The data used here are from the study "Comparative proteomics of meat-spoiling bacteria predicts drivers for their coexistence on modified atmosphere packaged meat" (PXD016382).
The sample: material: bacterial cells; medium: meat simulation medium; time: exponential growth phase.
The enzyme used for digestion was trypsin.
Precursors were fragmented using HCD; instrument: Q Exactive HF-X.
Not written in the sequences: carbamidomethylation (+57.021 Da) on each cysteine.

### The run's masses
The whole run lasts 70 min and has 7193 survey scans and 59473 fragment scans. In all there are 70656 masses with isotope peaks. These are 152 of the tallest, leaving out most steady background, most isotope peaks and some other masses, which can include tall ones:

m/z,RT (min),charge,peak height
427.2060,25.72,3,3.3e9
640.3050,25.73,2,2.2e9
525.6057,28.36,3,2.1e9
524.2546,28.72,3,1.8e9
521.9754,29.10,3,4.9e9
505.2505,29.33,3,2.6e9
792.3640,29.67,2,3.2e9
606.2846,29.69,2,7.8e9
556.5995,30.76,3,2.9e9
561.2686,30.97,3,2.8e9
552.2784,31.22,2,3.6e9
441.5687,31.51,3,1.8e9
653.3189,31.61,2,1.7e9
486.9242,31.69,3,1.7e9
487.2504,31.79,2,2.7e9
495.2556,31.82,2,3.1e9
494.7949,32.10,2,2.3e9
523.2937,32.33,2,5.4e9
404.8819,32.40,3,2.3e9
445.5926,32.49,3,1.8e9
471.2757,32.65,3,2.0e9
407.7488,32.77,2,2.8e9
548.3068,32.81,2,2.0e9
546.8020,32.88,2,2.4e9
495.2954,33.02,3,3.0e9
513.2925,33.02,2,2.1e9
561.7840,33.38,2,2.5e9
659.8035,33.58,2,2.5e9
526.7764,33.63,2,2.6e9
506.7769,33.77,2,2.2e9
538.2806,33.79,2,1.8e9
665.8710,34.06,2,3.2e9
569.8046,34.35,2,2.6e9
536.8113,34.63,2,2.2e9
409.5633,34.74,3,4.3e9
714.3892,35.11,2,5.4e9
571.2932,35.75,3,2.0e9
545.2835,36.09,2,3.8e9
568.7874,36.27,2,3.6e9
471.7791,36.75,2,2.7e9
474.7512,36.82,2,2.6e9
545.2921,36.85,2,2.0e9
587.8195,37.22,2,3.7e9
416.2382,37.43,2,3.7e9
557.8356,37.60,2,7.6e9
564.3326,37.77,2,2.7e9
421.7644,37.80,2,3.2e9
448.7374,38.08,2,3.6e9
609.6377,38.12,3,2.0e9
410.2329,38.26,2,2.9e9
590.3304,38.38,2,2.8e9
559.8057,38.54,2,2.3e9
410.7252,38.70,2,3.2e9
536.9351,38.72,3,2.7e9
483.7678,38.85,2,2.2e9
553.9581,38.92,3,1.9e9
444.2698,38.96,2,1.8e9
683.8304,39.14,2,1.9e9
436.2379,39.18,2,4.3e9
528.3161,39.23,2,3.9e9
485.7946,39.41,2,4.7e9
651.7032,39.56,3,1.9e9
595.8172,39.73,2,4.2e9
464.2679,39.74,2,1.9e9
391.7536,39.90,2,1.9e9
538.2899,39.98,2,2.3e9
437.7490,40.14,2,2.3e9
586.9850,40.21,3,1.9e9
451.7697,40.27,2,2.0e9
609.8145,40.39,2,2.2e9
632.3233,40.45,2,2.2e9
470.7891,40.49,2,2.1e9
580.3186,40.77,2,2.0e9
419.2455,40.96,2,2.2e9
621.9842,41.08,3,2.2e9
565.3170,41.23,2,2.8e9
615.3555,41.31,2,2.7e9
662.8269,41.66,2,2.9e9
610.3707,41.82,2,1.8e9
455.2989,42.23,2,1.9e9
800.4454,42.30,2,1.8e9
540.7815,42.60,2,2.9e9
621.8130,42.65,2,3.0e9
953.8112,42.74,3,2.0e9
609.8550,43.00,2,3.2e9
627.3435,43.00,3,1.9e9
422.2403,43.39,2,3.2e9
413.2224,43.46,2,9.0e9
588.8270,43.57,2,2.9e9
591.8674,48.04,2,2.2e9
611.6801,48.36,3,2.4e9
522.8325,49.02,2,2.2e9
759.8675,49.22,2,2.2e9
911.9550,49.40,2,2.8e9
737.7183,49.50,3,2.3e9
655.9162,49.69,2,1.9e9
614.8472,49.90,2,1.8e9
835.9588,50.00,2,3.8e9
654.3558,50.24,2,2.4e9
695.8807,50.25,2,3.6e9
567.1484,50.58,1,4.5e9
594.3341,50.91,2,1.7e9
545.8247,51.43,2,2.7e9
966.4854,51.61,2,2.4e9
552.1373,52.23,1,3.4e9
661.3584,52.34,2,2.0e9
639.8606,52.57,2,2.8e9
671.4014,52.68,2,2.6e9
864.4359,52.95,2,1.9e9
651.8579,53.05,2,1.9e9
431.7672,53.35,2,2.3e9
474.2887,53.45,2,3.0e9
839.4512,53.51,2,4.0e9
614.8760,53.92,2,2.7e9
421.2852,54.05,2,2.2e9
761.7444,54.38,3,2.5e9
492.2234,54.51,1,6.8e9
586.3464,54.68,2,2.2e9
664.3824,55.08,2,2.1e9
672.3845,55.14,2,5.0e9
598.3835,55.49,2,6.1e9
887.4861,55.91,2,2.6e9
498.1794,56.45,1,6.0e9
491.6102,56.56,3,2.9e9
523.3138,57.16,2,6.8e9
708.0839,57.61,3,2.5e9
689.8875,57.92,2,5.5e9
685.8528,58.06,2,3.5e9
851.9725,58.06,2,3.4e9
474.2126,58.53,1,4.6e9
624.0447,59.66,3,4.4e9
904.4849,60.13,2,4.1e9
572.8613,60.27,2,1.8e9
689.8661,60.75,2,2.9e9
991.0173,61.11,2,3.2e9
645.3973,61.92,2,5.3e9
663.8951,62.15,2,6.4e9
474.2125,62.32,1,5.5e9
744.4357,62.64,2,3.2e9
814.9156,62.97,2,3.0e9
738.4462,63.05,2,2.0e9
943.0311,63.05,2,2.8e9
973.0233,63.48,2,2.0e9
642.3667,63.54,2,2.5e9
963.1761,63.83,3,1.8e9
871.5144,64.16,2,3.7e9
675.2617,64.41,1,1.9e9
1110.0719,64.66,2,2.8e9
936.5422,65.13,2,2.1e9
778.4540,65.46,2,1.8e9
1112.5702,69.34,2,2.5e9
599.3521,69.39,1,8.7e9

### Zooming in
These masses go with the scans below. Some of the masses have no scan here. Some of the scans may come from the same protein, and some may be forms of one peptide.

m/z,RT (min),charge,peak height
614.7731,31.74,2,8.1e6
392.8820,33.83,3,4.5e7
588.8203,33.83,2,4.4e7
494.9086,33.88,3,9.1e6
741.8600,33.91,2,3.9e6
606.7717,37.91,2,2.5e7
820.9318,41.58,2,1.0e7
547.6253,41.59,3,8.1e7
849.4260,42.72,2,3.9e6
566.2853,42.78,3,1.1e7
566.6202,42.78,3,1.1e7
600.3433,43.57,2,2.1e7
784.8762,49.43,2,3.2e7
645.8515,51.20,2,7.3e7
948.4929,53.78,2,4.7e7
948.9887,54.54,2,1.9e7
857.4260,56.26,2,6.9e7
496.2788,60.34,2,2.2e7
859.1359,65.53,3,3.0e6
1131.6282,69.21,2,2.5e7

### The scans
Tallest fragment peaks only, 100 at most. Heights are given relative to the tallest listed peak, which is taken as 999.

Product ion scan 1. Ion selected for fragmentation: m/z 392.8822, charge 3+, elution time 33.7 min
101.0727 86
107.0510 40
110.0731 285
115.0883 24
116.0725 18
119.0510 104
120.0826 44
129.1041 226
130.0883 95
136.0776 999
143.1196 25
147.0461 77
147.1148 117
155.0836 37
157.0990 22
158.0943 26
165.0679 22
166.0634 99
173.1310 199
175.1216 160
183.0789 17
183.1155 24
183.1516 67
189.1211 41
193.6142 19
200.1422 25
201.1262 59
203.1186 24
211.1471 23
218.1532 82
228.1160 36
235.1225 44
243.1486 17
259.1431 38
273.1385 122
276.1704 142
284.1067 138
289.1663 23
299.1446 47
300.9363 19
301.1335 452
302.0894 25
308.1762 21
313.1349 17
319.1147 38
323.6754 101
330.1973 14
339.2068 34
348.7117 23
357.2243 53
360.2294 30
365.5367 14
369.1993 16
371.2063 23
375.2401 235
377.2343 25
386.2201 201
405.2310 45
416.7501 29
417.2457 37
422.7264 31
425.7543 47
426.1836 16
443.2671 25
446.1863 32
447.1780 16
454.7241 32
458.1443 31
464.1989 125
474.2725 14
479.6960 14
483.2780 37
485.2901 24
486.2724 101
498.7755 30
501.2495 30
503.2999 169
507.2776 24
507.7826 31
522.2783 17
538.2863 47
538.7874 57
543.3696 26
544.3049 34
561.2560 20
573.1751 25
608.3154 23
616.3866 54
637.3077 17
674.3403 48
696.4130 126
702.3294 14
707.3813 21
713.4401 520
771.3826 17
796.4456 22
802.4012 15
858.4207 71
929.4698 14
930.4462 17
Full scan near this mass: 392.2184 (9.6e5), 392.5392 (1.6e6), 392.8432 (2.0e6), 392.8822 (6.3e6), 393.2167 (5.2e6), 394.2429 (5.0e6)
Interpreted peaks: 175.1216 (y1), 276.1704 (y2), 375.2401 (y3), 503.2999 (y4), 616.3866 (y5), 713.4401 (y6), 357.2243 (y6²⁺), 425.7543 (y7²⁺), 464.1989 (b3), 561.2560 (b4), 674.3403 (b5), 802.4012 (b6), 158.0943 (y1-NH3), 259.1431 (y2-NH3), 485.2901 (y4-H2O), 486.2724 (y4-NH3), 243.1486 (y4-H2O²⁺), 696.4130 (y6-NH3), 348.7117 (y6-NH3²⁺), 416.7501 (y7-H2O²⁺), 498.7755 (y8-NH3²⁺), 446.1863 (b3-H2O), 299.1446 (a2), 173.1310 (int(VT-CO)), 183.1155 (int(VT-H2O)), 183.1516 (int(PL-CO)), 201.1262 (int(VT)), 211.1471 (int(PL)), 235.1225 (int(HP)), 273.1385 (int(YH-CO)), 301.1335 (int(YH)), 339.2068 (int(PLQ)), 101.0727 (immonium Q), 110.0731 (immonium H), 136.0776 (immonium Y)
Best match: YYHPLQVTR (very high)
From: Ribosomal protein L11 methyltransferase (prmA, A0AAW8RA66)

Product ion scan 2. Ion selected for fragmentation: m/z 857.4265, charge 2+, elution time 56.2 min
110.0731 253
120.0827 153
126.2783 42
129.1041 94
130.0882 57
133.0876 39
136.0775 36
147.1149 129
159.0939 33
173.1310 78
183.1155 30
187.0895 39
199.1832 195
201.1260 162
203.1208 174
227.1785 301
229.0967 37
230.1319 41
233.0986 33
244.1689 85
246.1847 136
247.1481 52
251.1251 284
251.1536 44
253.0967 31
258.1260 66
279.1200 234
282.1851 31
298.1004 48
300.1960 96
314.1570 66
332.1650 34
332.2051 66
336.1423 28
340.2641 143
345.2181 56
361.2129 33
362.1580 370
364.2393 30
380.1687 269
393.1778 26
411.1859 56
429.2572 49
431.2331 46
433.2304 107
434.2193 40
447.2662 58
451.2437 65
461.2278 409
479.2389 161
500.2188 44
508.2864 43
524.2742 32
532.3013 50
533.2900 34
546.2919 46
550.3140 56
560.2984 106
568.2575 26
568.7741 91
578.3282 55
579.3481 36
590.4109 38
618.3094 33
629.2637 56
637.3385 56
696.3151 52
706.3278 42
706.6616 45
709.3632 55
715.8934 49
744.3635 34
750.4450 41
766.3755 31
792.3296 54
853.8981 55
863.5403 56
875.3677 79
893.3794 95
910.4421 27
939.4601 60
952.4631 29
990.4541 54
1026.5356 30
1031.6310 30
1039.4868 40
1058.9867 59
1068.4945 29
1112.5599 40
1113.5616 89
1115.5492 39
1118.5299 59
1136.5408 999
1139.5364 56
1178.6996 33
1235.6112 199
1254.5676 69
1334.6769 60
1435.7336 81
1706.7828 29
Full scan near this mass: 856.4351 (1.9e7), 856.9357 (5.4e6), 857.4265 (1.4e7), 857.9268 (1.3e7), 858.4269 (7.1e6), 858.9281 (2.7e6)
Interpreted peaks: 147.1149 (y1), 244.1689 (y2), 345.2181 (y3), 508.2864 (y4), 766.3755 (y6), 952.4631 (y7), 1039.4868 (y8), 1136.5408 (y9), 568.7741 (y9²⁺), 1235.6112 (y10), 618.3094 (y10²⁺), 1334.6769 (y11), 1435.7336 (y12), 279.1200 (b2), 380.1687 (b3), 479.2389 (b4), 129.1041 (y1-H2O), 130.0882 (y1-NH3), 1118.5299 (y9-H2O), 709.3632 (y12-H2O²⁺), 362.1580 (b3-H2O), 461.2278 (b4-H2O), 560.2984 (b5-H2O), 251.1251 (a2), 451.2437 (a4), 173.1310 (int(TV-CO)), 183.1155 (int(TV-H2O)), 201.1260 (int(TV)), 233.0986 (int(MT)), 282.1851 (int(TVV-H2O)), 300.1960 (int(TVV)), 500.2188 (int(PSWE)), 629.2637 (int(PSWEE)), 792.3296 (int(PSWEEY)), 120.0827 (immonium F), 136.0775 (immonium Y), 159.0939 (immonium W)
Best match: FMTVVPSWEEYTPK (very high)
From: Ribosomal protein L11 methyltransferase (prmA, A0AAW8RA66)

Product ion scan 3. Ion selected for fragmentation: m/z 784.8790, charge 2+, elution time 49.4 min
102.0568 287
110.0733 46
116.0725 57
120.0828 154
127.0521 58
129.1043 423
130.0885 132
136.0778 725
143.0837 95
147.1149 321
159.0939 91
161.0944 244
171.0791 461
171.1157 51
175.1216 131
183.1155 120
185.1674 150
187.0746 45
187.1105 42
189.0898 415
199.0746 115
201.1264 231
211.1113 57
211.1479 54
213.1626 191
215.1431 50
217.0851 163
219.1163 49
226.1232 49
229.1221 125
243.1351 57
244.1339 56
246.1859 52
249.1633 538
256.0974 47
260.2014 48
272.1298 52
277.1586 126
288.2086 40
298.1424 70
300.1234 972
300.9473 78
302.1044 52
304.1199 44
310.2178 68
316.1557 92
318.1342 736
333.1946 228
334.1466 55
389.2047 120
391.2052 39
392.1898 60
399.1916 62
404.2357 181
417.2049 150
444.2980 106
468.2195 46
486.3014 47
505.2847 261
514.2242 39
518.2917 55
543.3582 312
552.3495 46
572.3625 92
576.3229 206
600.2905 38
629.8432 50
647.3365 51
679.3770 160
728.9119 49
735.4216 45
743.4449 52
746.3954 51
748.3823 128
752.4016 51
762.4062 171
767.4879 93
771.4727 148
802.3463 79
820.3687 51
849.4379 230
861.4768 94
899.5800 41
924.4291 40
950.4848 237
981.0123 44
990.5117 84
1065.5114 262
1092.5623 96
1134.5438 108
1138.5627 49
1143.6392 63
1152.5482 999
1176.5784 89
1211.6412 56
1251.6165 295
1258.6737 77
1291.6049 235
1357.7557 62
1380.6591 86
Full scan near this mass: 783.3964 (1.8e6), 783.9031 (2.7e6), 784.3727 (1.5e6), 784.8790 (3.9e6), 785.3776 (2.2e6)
Interpreted peaks: 147.1149 (y1), 333.1946 (y2), 404.2357 (y3), 505.2847 (y4), 576.3229 (y5), 762.4062 (y6), 849.4379 (y7), 950.4848 (y8), 1065.5114 (y9), 1152.5482 (y10), 1251.6165 (y11), 1380.6591 (y12), 189.0898 (b2), 318.1342 (b3), 417.2049 (b4), 129.1043 (y1-H2O), 130.0885 (y1-NH3), 1134.5438 (y10-H2O), 171.0791 (b2-H2O), 300.1234 (b3-H2O), 399.1916 (b4-H2O), 161.0944 (a2), 187.1105 (int(VS)), 199.0746 (int(SE-H2O)), 201.1264 (int(EV-CO)), 211.1113 (int(EV-H2O)), 217.0851 (int(SE)), 226.1232 (int(ATA-H2O)), 229.1221 (int(EV)), 244.1339 (int(ATA)), 298.1424 (int(SEV-H2O)), 304.1199 (int(SDT)), 316.1557 (int(SEV)), 102.0568 (immonium E), 159.0939 (immonium W)
Best match: TSEVSDTSWATAWK (very high)
From: Ribosomal protein L11 methyltransferase (prmA, A0AAW8RA66)
Another precursor seems to contribute: YLDGEEITEEELK (2+), giving 260.2014 (y2), 277.1586 (b2), 392.1898 (b3), 518.2917 (y4), 647.3365 (y5), 748.3823 (y6), 990.5117 (y8), 1176.5784 (y10), 1291.6049 (y11)

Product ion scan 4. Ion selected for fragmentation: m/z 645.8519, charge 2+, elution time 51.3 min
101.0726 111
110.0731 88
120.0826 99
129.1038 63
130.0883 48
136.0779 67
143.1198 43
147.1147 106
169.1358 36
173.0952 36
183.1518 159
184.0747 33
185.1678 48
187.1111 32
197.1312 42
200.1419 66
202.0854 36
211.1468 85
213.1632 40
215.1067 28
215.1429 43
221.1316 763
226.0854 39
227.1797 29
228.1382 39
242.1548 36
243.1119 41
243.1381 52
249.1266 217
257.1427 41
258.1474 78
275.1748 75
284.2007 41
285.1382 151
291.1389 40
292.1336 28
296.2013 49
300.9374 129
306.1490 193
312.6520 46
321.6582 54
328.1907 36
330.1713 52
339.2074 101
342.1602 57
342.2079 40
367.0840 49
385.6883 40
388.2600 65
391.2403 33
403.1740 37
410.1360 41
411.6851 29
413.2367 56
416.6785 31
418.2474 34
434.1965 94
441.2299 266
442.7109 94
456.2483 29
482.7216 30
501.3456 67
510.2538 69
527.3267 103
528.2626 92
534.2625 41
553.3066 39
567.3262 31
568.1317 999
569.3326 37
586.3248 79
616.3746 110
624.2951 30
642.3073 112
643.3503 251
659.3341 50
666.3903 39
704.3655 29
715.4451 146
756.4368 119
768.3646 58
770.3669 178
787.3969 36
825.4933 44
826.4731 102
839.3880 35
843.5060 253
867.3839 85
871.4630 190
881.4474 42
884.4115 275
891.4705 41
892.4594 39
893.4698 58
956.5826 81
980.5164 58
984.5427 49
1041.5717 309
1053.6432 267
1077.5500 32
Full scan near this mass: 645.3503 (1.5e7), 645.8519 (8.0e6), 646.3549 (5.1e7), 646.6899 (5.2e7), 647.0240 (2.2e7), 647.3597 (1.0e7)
Interpreted peaks: 147.1147 (y1), 586.3248 (y5), 643.3503 (y6), 756.4368 (y7), 871.4630 (y8), 984.5427 (y9), 1041.5717 (y10), 249.1266 (b2), 306.1490 (b3), 534.2625 (b5), 704.3655 (b7), 129.1038 (y1-H2O), 130.0883 (y1-NH3), 221.1316 (a2), 342.2079 (int(LDI)), 120.0826 (immonium F)
Best match: TFGLDIGPNEVK with an M+1 precursor (very high)
From: Ribosomal protein L11 methyltransferase (prmA, A0AAW8RA66)

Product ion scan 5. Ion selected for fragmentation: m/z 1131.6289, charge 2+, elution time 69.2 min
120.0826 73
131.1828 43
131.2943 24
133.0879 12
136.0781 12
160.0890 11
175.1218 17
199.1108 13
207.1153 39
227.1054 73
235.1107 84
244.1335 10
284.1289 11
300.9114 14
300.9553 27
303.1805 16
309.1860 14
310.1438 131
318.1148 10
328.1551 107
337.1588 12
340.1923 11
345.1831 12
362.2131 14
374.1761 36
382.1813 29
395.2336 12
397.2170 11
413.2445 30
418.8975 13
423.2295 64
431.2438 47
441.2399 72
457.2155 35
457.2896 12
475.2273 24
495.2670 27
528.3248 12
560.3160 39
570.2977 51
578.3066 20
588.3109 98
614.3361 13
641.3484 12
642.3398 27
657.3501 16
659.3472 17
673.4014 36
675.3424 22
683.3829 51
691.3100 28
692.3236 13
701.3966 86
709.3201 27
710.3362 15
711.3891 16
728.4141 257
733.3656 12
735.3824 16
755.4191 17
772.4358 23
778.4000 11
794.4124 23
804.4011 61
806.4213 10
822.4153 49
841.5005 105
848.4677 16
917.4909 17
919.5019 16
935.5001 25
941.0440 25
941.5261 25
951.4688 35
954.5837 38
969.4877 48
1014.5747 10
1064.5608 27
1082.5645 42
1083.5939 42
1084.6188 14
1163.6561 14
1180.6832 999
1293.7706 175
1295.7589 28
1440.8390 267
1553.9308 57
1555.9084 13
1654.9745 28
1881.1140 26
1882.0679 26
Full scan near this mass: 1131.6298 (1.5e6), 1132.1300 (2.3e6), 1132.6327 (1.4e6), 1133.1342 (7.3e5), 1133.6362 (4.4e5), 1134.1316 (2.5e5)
Interpreted peaks: 175.1218 (y1), 303.1805 (y2), 431.2438 (y3), 728.4141 (y6), 841.5005 (y7), 954.5837 (y8), 1180.6832 (y10), 1293.7706 (y11), 1440.8390 (y12), 1553.9308 (y13), 1654.9745 (y14), 941.0440 (y16²⁺), 1014.5747 (y17²⁺), 235.1107 (b2), 382.1813 (b3), 822.4153 (b7), 969.4877 (b8), 1082.5645 (b9), 614.3361 (y5-NH3), 711.3891 (y6-NH3), 1163.6561 (y10-NH3), 804.4011 (b7-H2O), 951.4688 (b8-H2O), 1064.5608 (b9-H2O), 207.1153 (a2), 199.1108 (int(PE-CO)), 227.1054 (int(PE)), 310.1438 (int(PET-H2O)), 328.1551 (int(PET)), 340.1923 (int(LPE)), 362.2131 (int(TIF)), 374.1761 (int(FPE)), 441.2399 (int(PETI)), 475.2273 (int(FPET)), 588.3109 (int(PETIF)), 701.3966 (int(PETIFL)), 120.0826 (immonium F), 136.0781 (immonium Y)
Best match: AYFPETIFLPEILPSIQQR (very high)
From: Ribosomal protein L11 methyltransferase (prmA, A0AAW8RA66)

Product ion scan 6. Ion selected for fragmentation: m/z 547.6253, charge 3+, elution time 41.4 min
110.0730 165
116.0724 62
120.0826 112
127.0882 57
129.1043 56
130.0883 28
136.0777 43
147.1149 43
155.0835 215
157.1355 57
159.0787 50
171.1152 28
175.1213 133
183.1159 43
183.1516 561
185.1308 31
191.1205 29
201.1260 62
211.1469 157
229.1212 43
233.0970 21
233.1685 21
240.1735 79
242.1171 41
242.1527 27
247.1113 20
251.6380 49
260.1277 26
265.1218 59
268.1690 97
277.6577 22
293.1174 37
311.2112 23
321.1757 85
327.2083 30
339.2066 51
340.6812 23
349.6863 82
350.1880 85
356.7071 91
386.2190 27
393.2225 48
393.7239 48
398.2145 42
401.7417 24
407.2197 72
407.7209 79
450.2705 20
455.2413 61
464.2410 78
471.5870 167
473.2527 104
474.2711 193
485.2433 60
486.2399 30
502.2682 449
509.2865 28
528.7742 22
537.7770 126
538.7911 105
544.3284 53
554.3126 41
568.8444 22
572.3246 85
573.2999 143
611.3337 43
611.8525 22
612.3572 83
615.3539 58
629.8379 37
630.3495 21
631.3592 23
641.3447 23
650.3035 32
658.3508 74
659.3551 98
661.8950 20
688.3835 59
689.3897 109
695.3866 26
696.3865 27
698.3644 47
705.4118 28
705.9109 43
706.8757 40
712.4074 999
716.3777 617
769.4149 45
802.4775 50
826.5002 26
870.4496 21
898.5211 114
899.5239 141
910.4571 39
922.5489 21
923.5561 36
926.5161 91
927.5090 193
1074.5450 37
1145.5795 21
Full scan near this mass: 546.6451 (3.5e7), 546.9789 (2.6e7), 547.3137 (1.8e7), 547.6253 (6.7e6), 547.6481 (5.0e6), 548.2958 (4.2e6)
Interpreted peaks: 175.1213 (y1), 474.2711 (y4), 611.3337 (y5), 870.4496 (y8), 464.2410 (y9²⁺), 1074.5450 (y10), 537.7770 (y10²⁺), 1145.5795 (y11), 573.2999 (y11²⁺), 629.8379 (y12²⁺), 658.3508 (y13²⁺), 706.8757 (y14²⁺), 471.5870 (y14³⁺), 229.1212 (b2), 910.4571 (y9-NH3), 528.7742 (y10-H2O²⁺), 698.3644 (y14-NH3²⁺), 696.3865 (b7-H2O), 201.1260 (a2), 110.0730 (immonium H), 120.0826 (immonium F)
Best match: LDPGLAFGTGTHPTTR (very high)
From: Ribosomal protein L11 methyltransferase (prmA, A0AAW8RA66)
Another precursor seems to contribute: RTGASVSGPIPLPTER (3+), giving 386.2190 (b4), 473.2527 (b5), 502.2682 (y4), 572.3246 (b6), 615.3539 (y5), 659.3551 (b7), 712.4074 (y6), 716.3777 (b8), 922.5489 (y8), 926.5161 (b10)

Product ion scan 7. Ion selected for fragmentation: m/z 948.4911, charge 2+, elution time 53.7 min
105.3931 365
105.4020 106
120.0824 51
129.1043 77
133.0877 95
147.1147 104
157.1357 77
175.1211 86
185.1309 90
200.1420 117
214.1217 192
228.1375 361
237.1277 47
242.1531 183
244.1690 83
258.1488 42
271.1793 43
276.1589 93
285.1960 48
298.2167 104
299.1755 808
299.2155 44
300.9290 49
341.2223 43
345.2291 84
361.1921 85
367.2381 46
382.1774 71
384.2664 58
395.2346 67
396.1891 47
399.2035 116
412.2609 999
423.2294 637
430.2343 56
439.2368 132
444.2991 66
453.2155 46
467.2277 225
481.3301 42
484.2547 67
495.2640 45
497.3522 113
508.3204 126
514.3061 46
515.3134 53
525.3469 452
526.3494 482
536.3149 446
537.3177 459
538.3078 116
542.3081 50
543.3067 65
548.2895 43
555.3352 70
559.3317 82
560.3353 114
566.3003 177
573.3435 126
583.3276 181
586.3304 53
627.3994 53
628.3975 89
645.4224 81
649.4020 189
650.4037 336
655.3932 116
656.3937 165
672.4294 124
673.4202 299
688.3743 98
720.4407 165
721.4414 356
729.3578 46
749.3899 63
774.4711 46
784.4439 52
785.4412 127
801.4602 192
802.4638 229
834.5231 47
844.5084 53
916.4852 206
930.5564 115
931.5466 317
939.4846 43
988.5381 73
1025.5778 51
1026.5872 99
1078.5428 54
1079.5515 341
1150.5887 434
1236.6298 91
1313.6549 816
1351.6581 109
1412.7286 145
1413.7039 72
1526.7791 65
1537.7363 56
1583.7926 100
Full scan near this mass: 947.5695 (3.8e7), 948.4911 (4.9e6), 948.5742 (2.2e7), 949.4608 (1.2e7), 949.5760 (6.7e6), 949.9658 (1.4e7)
Interpreted peaks: 175.1211 (y1), 345.2291 (y3), 444.2991 (y4), 573.3435 (y5), 688.3743 (y6), 801.4602 (y7), 916.4852 (y8), 1079.5515 (y9), 1150.5887 (y10), 1313.6549 (y11), 1412.7286 (y12), 1526.7791 (y13), 1583.7926 (y14), 185.1309 (b2), 242.1531 (b3), 484.2547 (b6), 583.3276 (b7), 555.3352 (y5-H2O), 467.2277 (b6-NH3), 566.3003 (b7-NH3), 157.1357 (a2), 939.4846 (prec-H2O²⁺), 299.1755 (int(LGAG))
Best match: ALGAGNVYAYDLDEVAVR (very high)
From: a variant or close relative of Ribosomal protein L11 methyltransferase (prmA, A0AAW8RA66)
Another precursor seems to contribute: VNFWDGTTEVYGVGEPK (2+), giving 147.1147 (y1), 214.1217 (b2), 244.1690 (y2), 361.1921 (b3), 430.2343 (y4), 586.3304 (y6), 749.3899 (y7), 1236.6298 (y12), 1351.6581 (y13), 1537.7363 (y14)

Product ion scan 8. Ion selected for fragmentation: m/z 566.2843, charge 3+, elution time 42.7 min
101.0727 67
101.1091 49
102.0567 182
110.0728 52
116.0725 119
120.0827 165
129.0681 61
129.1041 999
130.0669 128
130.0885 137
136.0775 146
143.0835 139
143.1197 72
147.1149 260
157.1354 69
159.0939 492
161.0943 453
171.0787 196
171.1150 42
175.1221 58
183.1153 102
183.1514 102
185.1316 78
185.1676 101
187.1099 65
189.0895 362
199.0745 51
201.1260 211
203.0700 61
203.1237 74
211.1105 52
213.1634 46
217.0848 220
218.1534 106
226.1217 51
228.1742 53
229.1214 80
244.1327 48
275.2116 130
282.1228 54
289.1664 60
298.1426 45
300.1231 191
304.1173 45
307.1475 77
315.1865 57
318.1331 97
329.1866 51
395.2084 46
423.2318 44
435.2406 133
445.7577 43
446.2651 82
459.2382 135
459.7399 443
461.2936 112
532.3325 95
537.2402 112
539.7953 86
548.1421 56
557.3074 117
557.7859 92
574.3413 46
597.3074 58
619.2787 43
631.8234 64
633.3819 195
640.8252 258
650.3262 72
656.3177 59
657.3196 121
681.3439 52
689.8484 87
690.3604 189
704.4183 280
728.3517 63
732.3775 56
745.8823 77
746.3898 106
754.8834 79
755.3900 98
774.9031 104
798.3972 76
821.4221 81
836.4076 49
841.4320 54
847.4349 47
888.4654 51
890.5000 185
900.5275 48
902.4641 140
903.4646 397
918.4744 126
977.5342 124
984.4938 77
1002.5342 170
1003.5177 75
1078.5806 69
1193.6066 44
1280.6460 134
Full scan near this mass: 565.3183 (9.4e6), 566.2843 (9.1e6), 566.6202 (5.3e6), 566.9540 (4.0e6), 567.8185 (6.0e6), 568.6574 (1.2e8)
Relative to scan 3, this peptide measures about 128.09 Da heavier. Shared peaks include scan 3's b2, b3 and y1. Shifted by that mass: scan 3's y2 to 461.2936 (y3 here), y3 to 532.3325 (y4 here), y4 to 633.3819 (y5 here), y5 to 704.4183 (y6 here), y6 to 890.5000 (y7 here).
Interpreted peaks: 147.1149 (y1), 275.2116 (y2), 461.2936 (y3), 532.3325 (y4), 633.3819 (y5), 704.4183 (y6), 890.5000 (y7), 445.7577 (y7²⁺), 977.5342 (y8), 1078.5806 (y9), 539.7953 (y9²⁺), 1193.6066 (y10), 597.3074 (y10²⁺), 1280.6460 (y11), 640.8252 (y11²⁺), 690.3604 (y12²⁺), 754.8834 (y13²⁺), 798.3972 (y14²⁺), 189.0895 (b2), 318.1331 (b3), 129.1041 (y1-H2O), 130.0885 (y1-NH3), 631.8234 (y11-H2O²⁺), 745.8823 (y13-H2O²⁺), 171.0787 (b2-H2O), 300.1231 (b3-H2O), 161.0943 (a2), 226.1217 (int(ATA-H2O)), 244.1327 (int(ATA)), 304.1173 (int(SDT)), 101.1091 (immonium K), 102.0567 (immonium E), 159.0939 (immonium W), 746.3898 (y13-H2O²⁺ 13C), 755.3900 (y13²⁺ 13C)
Best match: TSEVSDTSWATAWKK (very high)
From: Ribosomal protein L11 methyltransferase (prmA, A0AAW8RA66)

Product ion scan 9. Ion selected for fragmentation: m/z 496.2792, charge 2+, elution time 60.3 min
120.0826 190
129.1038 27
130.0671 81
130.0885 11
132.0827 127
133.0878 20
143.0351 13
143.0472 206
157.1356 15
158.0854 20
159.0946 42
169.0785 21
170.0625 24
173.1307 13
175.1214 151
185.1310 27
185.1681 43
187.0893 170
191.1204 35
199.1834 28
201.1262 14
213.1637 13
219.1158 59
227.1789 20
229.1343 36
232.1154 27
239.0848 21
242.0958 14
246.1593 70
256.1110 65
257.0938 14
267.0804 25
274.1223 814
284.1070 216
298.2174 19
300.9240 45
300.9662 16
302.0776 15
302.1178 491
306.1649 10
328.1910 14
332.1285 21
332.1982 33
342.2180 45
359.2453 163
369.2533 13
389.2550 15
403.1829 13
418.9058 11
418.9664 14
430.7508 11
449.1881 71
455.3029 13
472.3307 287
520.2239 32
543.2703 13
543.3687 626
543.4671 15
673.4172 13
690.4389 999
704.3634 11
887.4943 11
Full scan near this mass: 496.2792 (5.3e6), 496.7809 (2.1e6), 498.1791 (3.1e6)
Interpreted peaks: 175.1214 (y1), 246.1593 (y2), 359.2453 (y3), 472.3307 (y4), 543.3687 (y5), 690.4389 (y6), 302.1178 (b2), 449.1881 (b3), 520.2239 (b4), 229.1343 (y2-NH3), 342.2180 (y3-NH3), 455.3029 (y4-NH3), 673.4172 (y6-NH3), 284.1070 (b2-H2O), 274.1223 (a2), 157.1356 (int(AI-CO)), 185.1310 (int(AI)), 191.1204 (int(FA-CO)), 199.1834 (int(II-CO)), 219.1158 (int(FA)), 227.1789 (int(II)), 298.2174 (int(AII)), 369.2533 (int(AIIA)), 120.0826 (immonium F), 159.0946 (immonium W)
Best match: DWFAIIAR (very high)
From: Ribosomal protein L11 methyltransferase (prmA, A0AAW8RA66)

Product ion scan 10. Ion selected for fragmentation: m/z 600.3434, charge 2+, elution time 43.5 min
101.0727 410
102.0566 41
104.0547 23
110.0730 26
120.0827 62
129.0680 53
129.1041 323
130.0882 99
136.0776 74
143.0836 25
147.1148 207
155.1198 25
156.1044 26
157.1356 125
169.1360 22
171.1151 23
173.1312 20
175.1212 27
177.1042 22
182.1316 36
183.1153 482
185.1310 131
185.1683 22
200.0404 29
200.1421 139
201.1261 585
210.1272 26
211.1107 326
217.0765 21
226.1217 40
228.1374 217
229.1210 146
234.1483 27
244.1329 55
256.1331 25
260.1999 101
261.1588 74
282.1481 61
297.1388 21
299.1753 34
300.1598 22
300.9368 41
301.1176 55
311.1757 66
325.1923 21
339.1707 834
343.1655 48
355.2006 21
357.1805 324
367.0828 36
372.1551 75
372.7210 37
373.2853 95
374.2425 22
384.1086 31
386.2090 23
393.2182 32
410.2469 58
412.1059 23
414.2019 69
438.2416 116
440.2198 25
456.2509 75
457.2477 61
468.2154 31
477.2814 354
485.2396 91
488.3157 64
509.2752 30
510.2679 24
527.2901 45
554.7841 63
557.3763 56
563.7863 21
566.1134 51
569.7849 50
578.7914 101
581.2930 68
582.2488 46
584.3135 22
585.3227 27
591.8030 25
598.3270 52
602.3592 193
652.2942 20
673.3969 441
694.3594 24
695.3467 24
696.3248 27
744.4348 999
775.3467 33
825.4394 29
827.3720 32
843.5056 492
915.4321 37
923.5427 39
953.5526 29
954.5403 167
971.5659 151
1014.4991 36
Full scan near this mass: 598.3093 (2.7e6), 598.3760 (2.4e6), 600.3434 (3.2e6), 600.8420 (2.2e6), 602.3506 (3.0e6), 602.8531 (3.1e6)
Interpreted peaks: 147.1148 (y1), 260.1999 (y2), 373.2853 (y3), 488.3157 (y4), 602.3592 (y5), 673.3969 (y6), 744.4348 (y7), 372.7210 (y7²⁺), 843.5056 (y8), 971.5659 (y9), 229.1210 (b2), 357.1805 (b3), 456.2509 (b4), 527.2901 (b5), 598.3270 (b6), 129.1041 (y1-H2O), 130.0882 (y1-NH3), 953.5526 (y9-H2O), 954.5403 (y9-NH3), 477.2814 (y9-H2O²⁺), 211.1107 (b2-H2O), 339.1707 (b3-H2O), 438.2416 (b4-H2O), 509.2752 (b5-H2O), 510.2679 (b5-NH3), 694.3594 (b7-H2O), 695.3467 (b7-NH3), 102.0566 (a1), 201.1261 (a2), 143.0836 (int(AA)), 171.1151 (int(VA)), 200.1421 (int(VQ-CO)), 228.1374 (int(VQ)), 299.1753 (int(QVA)), 301.1176 (int(AND)), 343.1655 (int(NDL)), 372.1551 (int(AAND)), 414.2019 (int(ANDL)), 101.0727 (immonium Q)
Best match: EVQVAANDLLK (very high)
From: Ribosomal protein L11 methyltransferase (prmA, A0AAW8RA66)

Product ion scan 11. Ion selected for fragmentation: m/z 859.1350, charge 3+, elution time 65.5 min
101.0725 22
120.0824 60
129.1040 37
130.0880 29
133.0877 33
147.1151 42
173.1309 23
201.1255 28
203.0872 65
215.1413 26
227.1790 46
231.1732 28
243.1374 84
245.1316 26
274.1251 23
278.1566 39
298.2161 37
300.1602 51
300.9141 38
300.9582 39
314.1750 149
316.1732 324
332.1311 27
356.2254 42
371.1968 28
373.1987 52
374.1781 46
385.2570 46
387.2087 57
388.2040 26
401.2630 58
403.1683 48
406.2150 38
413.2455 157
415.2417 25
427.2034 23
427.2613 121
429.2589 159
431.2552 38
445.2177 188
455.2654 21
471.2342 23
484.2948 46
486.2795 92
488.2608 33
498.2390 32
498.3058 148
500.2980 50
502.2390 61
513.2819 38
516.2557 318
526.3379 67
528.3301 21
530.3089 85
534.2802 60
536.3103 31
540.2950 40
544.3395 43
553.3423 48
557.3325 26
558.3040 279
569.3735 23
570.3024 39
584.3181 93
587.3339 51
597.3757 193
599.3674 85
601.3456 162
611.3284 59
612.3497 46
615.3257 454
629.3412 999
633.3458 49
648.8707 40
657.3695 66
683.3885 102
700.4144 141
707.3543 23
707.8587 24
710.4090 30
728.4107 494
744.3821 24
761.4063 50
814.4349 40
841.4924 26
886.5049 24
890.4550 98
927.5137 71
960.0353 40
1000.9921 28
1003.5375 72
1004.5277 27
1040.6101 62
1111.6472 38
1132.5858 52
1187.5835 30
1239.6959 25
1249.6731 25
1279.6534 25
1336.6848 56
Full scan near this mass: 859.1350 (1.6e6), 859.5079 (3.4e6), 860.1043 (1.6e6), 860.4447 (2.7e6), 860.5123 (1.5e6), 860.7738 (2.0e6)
Interpreted peaks: 147.1151 (y1), 278.1566 (y2), 406.2150 (y3), 534.2802 (y4), 633.3458 (y5), 761.4063 (y6), 890.4550 (y7), 1003.5375 (y8), 1132.5858 (y9), 1279.6534 (y10), 1336.6848 (y11), 557.3325 (b5), 814.4349 (b7), 927.5137 (b8), 1040.6101 (b9), 1111.6472 (b10), 1239.6959 (b11), 648.8707 (b12²⁺), 129.1040 (y1-H2O), 130.0880 (y1-NH3), 388.2040 (y3-H2O), 744.3821 (y6-NH3), 540.2950 (b5-NH3), 455.2654 (b8-H2O²⁺), 101.0725 (immonium Q), 120.0824 (immonium F)
Best match: KDTVLEQLLAQGFEIEQVQQMK (high)
From: Ribosomal protein L11 methyltransferase (prmA, A0AAW8RA66)

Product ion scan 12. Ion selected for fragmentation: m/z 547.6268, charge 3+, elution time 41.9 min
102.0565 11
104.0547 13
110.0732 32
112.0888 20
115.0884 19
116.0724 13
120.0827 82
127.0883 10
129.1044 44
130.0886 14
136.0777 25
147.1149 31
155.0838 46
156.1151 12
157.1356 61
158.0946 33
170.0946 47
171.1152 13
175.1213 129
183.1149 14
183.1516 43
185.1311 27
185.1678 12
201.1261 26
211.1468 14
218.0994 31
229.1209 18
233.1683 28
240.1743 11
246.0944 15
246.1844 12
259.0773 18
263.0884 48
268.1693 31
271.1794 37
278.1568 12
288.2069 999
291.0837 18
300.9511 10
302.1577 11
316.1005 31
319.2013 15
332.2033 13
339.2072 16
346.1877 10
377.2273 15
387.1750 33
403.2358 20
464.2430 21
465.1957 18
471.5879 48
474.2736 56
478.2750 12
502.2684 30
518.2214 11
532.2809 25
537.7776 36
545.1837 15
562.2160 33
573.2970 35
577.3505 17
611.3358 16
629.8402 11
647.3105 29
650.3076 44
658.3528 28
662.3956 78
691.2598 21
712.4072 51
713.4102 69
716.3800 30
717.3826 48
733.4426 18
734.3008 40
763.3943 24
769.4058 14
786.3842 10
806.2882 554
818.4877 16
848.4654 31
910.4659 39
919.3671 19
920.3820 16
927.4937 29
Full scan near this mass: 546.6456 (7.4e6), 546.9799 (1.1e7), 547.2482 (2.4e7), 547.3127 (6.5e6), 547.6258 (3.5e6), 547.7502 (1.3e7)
Same precursor as scan 6 and at about the same time. Recurring here: that scan's y4, y5, y9²⁺, y10²⁺, y11²⁺, y12²⁺, y13²⁺ and y14³⁺.
Interpreted peaks: 175.1213 (y1), 474.2736 (y4), 611.3358 (y5), 769.4058 (y7), 464.2430 (y9²⁺), 537.7776 (y10²⁺), 573.2970 (y11²⁺), 629.8402 (y12²⁺), 658.3528 (y13²⁺), 471.5879 (y14³⁺), 229.1209 (b2), 158.0946 (y1-NH3), 478.2750 (b5-H2O), 201.1261 (a2), 110.0732 (immonium H), 112.0888 (immonium R-NH3), 120.0827 (immonium F)
Best match: LDPGLAFGTGTHPTTR (high)
From: Ribosomal protein L11 methyltransferase (prmA, A0AAW8RA66)

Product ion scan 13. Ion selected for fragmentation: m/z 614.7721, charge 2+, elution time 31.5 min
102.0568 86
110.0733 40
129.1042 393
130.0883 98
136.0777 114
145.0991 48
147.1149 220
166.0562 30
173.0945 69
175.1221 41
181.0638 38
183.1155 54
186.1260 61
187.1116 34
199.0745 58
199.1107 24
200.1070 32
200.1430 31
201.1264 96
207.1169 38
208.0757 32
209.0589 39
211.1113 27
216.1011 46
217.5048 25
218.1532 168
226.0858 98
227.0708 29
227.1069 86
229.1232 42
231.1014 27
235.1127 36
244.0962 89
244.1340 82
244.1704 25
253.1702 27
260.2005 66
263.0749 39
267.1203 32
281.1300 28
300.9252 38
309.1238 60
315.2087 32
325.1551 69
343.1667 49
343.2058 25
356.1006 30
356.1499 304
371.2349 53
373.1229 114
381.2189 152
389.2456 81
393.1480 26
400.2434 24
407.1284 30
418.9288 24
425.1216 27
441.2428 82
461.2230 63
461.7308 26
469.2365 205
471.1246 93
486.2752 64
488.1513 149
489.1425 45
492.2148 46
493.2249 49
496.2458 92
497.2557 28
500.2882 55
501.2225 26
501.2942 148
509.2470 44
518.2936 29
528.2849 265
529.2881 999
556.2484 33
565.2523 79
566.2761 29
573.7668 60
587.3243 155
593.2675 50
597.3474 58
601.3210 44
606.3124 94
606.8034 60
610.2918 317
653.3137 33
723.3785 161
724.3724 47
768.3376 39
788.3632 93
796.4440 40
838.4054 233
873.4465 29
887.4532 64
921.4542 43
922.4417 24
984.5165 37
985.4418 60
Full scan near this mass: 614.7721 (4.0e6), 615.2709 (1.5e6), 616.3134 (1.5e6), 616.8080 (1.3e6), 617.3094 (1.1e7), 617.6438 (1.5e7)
Interpreted peaks: 147.1149 (y1), 218.1532 (y2), 381.2189 (y3), 496.2458 (y4), 610.2918 (y5), 723.3785 (y6), 838.4054 (y7), 985.4418 (y8), 493.2249 (y8²⁺), 244.0962 (b2), 129.1042 (y1-H2O), 130.0883 (y1-NH3), 200.1430 (y2-H2O), 201.1264 (y2-NH3), 593.2675 (y5-NH3), 461.2230 (y8-CH4SO²⁺), 226.0858 (b2-H2O), 227.0708 (b2-NH3), 373.1229 (b3-H2O), 488.1513 (b4-H2O), 102.0568 (a1), 216.1011 (a2), 343.1667 (int(DLN)), 393.1480 (int(NDY)), 136.0777 (immonium Y)
Best match: ENM(ox)DLNDYAK (very high)
From: Ribosomal protein L11 methyltransferase (prmA, A0AAW8RA66)

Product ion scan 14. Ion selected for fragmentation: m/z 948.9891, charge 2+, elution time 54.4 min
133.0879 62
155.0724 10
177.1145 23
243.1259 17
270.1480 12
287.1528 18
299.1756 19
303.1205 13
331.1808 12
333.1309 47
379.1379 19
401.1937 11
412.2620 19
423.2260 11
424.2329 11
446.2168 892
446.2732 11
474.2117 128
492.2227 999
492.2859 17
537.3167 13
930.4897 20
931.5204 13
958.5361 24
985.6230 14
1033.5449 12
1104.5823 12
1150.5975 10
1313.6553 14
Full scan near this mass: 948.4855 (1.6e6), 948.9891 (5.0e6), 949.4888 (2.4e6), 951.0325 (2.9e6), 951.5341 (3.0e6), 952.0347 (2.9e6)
Interpreted peaks: 1313.6553 (y11)
Best match: ALGAGDVYAYDLDEVAVR (low)
From: Ribosomal protein L11 methyltransferase (prmA, A0AAW8RA66), if the peptide is right

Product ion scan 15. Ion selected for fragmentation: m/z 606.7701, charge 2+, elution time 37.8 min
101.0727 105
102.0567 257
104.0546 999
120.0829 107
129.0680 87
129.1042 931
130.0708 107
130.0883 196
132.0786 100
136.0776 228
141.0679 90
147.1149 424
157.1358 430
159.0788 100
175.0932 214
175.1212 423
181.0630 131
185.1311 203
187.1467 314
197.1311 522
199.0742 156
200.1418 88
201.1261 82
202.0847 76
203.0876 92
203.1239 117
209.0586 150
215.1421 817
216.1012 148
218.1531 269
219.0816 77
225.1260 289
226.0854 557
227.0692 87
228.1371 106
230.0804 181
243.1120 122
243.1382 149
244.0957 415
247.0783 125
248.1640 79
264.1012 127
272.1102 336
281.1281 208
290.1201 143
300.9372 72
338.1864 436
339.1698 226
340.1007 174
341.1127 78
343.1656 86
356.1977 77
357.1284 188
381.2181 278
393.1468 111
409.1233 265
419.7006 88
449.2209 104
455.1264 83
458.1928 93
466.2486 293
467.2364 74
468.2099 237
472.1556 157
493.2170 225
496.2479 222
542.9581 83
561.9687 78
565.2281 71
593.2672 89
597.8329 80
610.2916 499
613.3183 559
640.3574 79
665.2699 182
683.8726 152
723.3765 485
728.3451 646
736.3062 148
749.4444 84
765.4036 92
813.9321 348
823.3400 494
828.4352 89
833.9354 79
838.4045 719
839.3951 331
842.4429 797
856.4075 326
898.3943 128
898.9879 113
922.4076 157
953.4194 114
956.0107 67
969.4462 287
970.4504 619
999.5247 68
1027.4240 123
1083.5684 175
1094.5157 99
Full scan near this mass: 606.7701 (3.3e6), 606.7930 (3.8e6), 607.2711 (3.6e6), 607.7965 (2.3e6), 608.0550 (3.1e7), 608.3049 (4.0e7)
Against scan 13, this peptide measures about 16.00 Da lighter. Recurring here: scan 13's b2, y1, y2, y3, y4, y5, y6 and y7. Moved by the same mass: that scan's y8 to 969.4462.
Interpreted peaks: 147.1149 (y1), 218.1531 (y2), 381.2181 (y3), 496.2479 (y4), 610.2916 (y5), 723.3765 (y6), 838.4045 (y7), 969.4462 (y8), 244.0957 (b2), 129.1042 (y1-H2O), 130.0883 (y1-NH3), 200.1418 (y2-H2O), 201.1261 (y2-NH3), 593.2672 (y5-NH3), 226.0854 (b2-H2O), 227.0692 (b2-NH3), 357.1284 (b3-H2O), 472.1556 (b4-H2O), 102.0567 (a1), 216.1012 (a2), 343.1656 (int(DLN)), 393.1468 (int(NDY)), 458.1928 (int(DLND)), 104.0546 (immonium M), 136.0776 (immonium Y)
Best match: ENMDLNDYAK (very high)
From: Ribosomal protein L11 methyltransferase (prmA, A0AAW8RA66)
Another precursor seems to contribute: ELNQDFQYR (2+), giving 175.1212 (y1), 243.1382 (b2), 338.1864 (y2), 466.2486 (y3), 613.3183 (y4), 728.3451 (y5), 856.4075 (y6), 970.4504 (y7)

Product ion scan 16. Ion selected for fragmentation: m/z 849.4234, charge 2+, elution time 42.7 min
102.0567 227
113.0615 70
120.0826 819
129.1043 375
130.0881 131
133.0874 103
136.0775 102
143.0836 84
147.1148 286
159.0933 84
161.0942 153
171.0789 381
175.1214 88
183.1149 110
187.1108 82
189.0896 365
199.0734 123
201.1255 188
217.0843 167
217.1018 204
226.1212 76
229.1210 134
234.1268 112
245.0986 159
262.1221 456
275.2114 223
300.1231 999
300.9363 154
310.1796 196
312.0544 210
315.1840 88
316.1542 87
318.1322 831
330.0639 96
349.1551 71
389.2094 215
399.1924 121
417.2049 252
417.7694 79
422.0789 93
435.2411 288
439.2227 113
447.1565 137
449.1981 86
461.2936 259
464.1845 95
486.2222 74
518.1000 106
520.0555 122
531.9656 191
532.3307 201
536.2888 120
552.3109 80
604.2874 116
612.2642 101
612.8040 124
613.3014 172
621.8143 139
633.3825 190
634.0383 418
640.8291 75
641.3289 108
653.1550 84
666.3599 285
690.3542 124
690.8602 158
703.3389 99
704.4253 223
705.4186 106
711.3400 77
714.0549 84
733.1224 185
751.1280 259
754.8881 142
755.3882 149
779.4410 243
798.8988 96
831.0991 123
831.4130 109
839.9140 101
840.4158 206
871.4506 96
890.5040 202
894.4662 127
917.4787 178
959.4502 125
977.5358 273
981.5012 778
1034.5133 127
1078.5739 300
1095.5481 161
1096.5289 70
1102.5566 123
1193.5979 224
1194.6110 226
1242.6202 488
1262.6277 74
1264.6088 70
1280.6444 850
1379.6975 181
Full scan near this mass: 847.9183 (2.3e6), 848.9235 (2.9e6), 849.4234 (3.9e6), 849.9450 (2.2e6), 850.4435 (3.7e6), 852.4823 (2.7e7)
Interpreted peaks: 147.1148 (y1), 275.2114 (y2), 461.2936 (y3), 532.3307 (y4), 633.3825 (y5), 704.4253 (y6), 890.5040 (y7), 977.5358 (y8), 1078.5739 (y9), 1193.5979 (y10), 1280.6444 (y11), 640.8291 (y11²⁺), 1379.6975 (y12), 690.3542 (y12²⁺), 754.8881 (y13²⁺), 189.0896 (b2), 318.1322 (b3), 417.2049 (b4), 129.1043 (y1-H2O), 130.0881 (y1-NH3), 1262.6277 (y11-H2O), 171.0789 (b2-H2O), 300.1231 (b3-H2O), 399.1924 (b4-H2O), 486.2222 (b5-H2O), 161.0942 (a2), 389.2094 (a4), 839.9140 (prec-H2O²⁺), 840.4158 (prec-NH3²⁺), 316.1542 (int(SEV)), 102.0567 (immonium E), 159.0933 (immonium W), 641.3289 (y11²⁺ 13C), 690.8602 (y12²⁺ 13C), 755.3882 (y13²⁺ 13C), 1194.6110 (y10 13C)
Best match: TSEVSDTSWATAWKK with an M+1 precursor (very high)
From: Ribosomal protein L11 methyltransferase (prmA, A0AAW8RA66)

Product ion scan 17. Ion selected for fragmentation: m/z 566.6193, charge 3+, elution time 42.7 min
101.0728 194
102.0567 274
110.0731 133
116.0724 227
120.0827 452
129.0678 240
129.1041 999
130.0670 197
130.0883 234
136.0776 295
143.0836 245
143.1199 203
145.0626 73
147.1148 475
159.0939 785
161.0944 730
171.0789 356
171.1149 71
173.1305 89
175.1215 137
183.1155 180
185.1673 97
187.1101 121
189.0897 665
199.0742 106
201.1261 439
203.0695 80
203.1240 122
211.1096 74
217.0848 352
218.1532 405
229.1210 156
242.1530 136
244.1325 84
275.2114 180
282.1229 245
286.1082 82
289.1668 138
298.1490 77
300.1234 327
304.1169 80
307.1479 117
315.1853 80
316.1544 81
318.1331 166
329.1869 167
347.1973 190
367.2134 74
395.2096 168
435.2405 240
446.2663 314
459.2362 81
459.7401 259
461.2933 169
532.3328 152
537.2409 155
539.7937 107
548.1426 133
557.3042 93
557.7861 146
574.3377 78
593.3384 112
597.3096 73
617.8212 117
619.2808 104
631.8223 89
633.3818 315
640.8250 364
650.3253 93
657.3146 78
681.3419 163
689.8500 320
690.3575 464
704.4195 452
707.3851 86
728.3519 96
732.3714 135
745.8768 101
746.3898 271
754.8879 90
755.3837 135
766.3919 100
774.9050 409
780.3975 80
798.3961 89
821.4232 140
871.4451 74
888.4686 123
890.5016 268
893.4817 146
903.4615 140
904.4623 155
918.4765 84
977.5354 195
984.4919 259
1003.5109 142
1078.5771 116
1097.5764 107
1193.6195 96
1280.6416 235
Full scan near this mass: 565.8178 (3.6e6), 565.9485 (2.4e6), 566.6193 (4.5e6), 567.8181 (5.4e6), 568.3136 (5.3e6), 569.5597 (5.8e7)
Interpreted peaks: 147.1148 (y1), 275.2114 (y2), 461.2933 (y3), 532.3328 (y4), 633.3818 (y5), 704.4195 (y6), 890.5016 (y7), 977.5354 (y8), 1078.5771 (y9), 539.7937 (y9²⁺), 1193.6195 (y10), 597.3096 (y10²⁺), 1280.6416 (y11), 640.8250 (y11²⁺), 690.3575 (y12²⁺), 754.8879 (y13²⁺), 798.3961 (y14²⁺), 189.0897 (b2), 318.1331 (b3), 129.1041 (y1-H2O), 130.0883 (y1-NH3), 631.8223 (y11-H2O²⁺), 745.8768 (y13-H2O²⁺), 171.0789 (b2-H2O), 300.1234 (b3-H2O), 161.0944 (a2), 244.1325 (int(ATA)), 286.1082 (int(SDT-H2O)), 304.1169 (int(SDT)), 316.1544 (int(SEV)), 102.0567 (immonium E), 159.0939 (immonium W), 755.3837 (y13²⁺ 13C)
Best match: TSEVSDTSWATAWKK with an M+1 precursor (very high)
From: Ribosomal protein L11 methyltransferase (prmA, A0AAW8RA66)

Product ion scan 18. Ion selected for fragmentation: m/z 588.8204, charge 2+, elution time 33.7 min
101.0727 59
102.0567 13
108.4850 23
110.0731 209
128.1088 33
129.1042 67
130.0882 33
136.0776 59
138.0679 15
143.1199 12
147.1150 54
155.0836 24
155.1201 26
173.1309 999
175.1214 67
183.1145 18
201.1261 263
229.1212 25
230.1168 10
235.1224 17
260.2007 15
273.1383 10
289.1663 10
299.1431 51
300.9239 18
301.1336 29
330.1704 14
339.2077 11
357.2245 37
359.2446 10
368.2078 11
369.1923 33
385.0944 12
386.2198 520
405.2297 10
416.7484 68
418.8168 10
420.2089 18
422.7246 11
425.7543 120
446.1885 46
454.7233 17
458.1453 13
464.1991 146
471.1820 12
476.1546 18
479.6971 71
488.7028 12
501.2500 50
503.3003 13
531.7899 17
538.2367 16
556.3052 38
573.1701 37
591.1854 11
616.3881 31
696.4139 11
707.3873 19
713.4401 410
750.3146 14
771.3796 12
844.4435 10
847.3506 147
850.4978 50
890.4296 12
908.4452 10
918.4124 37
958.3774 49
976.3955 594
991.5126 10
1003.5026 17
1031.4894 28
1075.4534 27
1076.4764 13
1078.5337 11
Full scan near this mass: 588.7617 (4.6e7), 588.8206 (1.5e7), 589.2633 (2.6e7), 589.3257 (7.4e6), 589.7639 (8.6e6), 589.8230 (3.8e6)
Same neutral mass as scan 1, in a different charge state and at about the same time. Shared peaks include scan 1's b3, y1, y4, y5, y6, y6²⁺ and y7²⁺.
Interpreted peaks: 175.1214 (y1), 503.3003 (y4), 616.3881 (y5), 713.4401 (y6), 357.2245 (y6²⁺), 850.4978 (y7), 425.7543 (y7²⁺), 464.1991 (b3), 696.4139 (y6-NH3), 416.7484 (y7-H2O²⁺), 446.1885 (b3-H2O), 299.1431 (a2), 339.2077 (int(PLQ)), 101.0727 (immonium Q), 110.0731 (immonium H), 136.0776 (immonium Y)
Best match: YYHPLQVTR (very high)
From: Ribosomal protein L11 methyltransferase (prmA, A0AAW8RA66)

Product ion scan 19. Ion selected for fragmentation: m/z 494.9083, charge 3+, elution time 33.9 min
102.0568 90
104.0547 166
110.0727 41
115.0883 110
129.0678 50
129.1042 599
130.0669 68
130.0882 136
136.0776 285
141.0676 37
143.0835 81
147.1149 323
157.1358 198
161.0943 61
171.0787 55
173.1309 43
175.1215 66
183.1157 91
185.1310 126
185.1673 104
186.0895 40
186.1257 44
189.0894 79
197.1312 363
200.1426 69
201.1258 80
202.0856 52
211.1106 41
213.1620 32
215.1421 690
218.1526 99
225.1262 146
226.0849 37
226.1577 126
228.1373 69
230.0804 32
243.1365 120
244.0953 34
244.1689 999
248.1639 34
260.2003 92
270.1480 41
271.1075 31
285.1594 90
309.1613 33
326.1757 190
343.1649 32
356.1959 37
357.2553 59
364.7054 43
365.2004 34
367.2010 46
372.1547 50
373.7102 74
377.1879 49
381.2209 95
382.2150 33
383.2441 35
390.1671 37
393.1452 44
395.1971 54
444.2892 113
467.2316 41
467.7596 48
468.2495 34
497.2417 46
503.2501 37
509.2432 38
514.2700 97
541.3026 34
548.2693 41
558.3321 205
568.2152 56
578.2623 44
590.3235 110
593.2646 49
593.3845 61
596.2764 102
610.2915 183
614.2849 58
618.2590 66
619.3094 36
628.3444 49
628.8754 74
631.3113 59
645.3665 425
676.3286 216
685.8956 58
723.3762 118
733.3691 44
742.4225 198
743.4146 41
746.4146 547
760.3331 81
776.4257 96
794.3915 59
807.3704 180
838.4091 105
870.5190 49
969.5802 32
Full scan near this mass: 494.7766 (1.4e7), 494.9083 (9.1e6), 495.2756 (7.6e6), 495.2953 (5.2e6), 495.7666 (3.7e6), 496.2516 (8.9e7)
Relative to scan 15, the neutral mass is about 270.18 Da heavier. Shared peaks include that scan's y1, y2, y3, y5, y6 and y7. Shifted by that mass: that scan's b2 to 514.2700 (b5 here).
Interpreted peaks: 147.1149 (y1), 218.1526 (y2), 381.2209 (y3), 610.2915 (y5), 723.3762 (y6), 838.4091 (y7), 143.0835 (b2), 514.2700 (b5), 760.3331 (b7), 129.1042 (y1-H2O), 130.0882 (y1-NH3), 200.1426 (y2-H2O), 201.1258 (y2-NH3), 593.2646 (y5-NH3), 382.2150 (b4-H2O), 497.2417 (b5-NH3), 115.0883 (a2), 102.0568 (immonium E), 104.0547 (immonium M), 136.0776 (immonium Y)
Best match: AAKENMDLNDYAK (very high)
From: Ribosomal protein L11 methyltransferase (prmA, A0AAW8RA66)
Another precursor seems to contribute: LNSTVVKPANEAIK (3+), giving 228.1373 (b2), 260.2003 (y2), 645.3665 (y6), 742.4225 (y7), 870.5190 (y8), 969.5802 (y9)

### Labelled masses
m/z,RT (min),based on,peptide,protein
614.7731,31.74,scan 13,ENM(ox)DLNDYAK,prmA
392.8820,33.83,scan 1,YYHPLQVTR,prmA
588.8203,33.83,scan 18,YYHPLQVTR,prmA
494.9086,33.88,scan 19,AAKENMDLNDYAK,prmA
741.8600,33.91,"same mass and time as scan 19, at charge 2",AAKENMDLNDYAK,prmA
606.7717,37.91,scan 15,ENMDLNDYAK,prmA
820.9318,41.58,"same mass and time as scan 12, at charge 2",LDPGLAFGTGTHPTTR,prmA
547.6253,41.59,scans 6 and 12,LDPGLAFGTGTHPTTR,prmA
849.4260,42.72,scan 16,TSEVSDTSWATAWKK with an M+1 precursor,prmA
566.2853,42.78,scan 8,TSEVSDTSWATAWKK,prmA
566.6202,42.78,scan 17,TSEVSDTSWATAWKK with an M+1 precursor,prmA
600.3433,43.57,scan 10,EVQVAANDLLK,prmA
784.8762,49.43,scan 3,TSEVSDTSWATAWK,prmA
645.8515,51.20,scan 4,TFGLDIGPNEVK with an M+1 precursor,prmA
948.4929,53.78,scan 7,ALGAGNVYAYDLDEVAVR,a variant or close relative of prmA
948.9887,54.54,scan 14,ALGAGDVYAYDLDEVAVR (uncertain),"prmA, if the peptide is right"
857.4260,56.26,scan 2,FMTVVPSWEEYTPK,prmA
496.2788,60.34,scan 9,DWFAIIAR,prmA
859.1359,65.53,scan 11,KDTVLEQLLAQGFEIEQVQQMK,prmA
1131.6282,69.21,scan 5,AYFPETIFLPEILPSIQQR,prmA

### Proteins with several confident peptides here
- Scans 1, 2, 3, 4, 5, 6, 7, 8, 9, 10, 11, 12, 13, 15, 16, 17, 18 and 19: 13 peptides of Ribosomal protein L11 methyltransferase (prmA, A0AAW8RA66) or of its close relatives. Scan 14 may belong here too.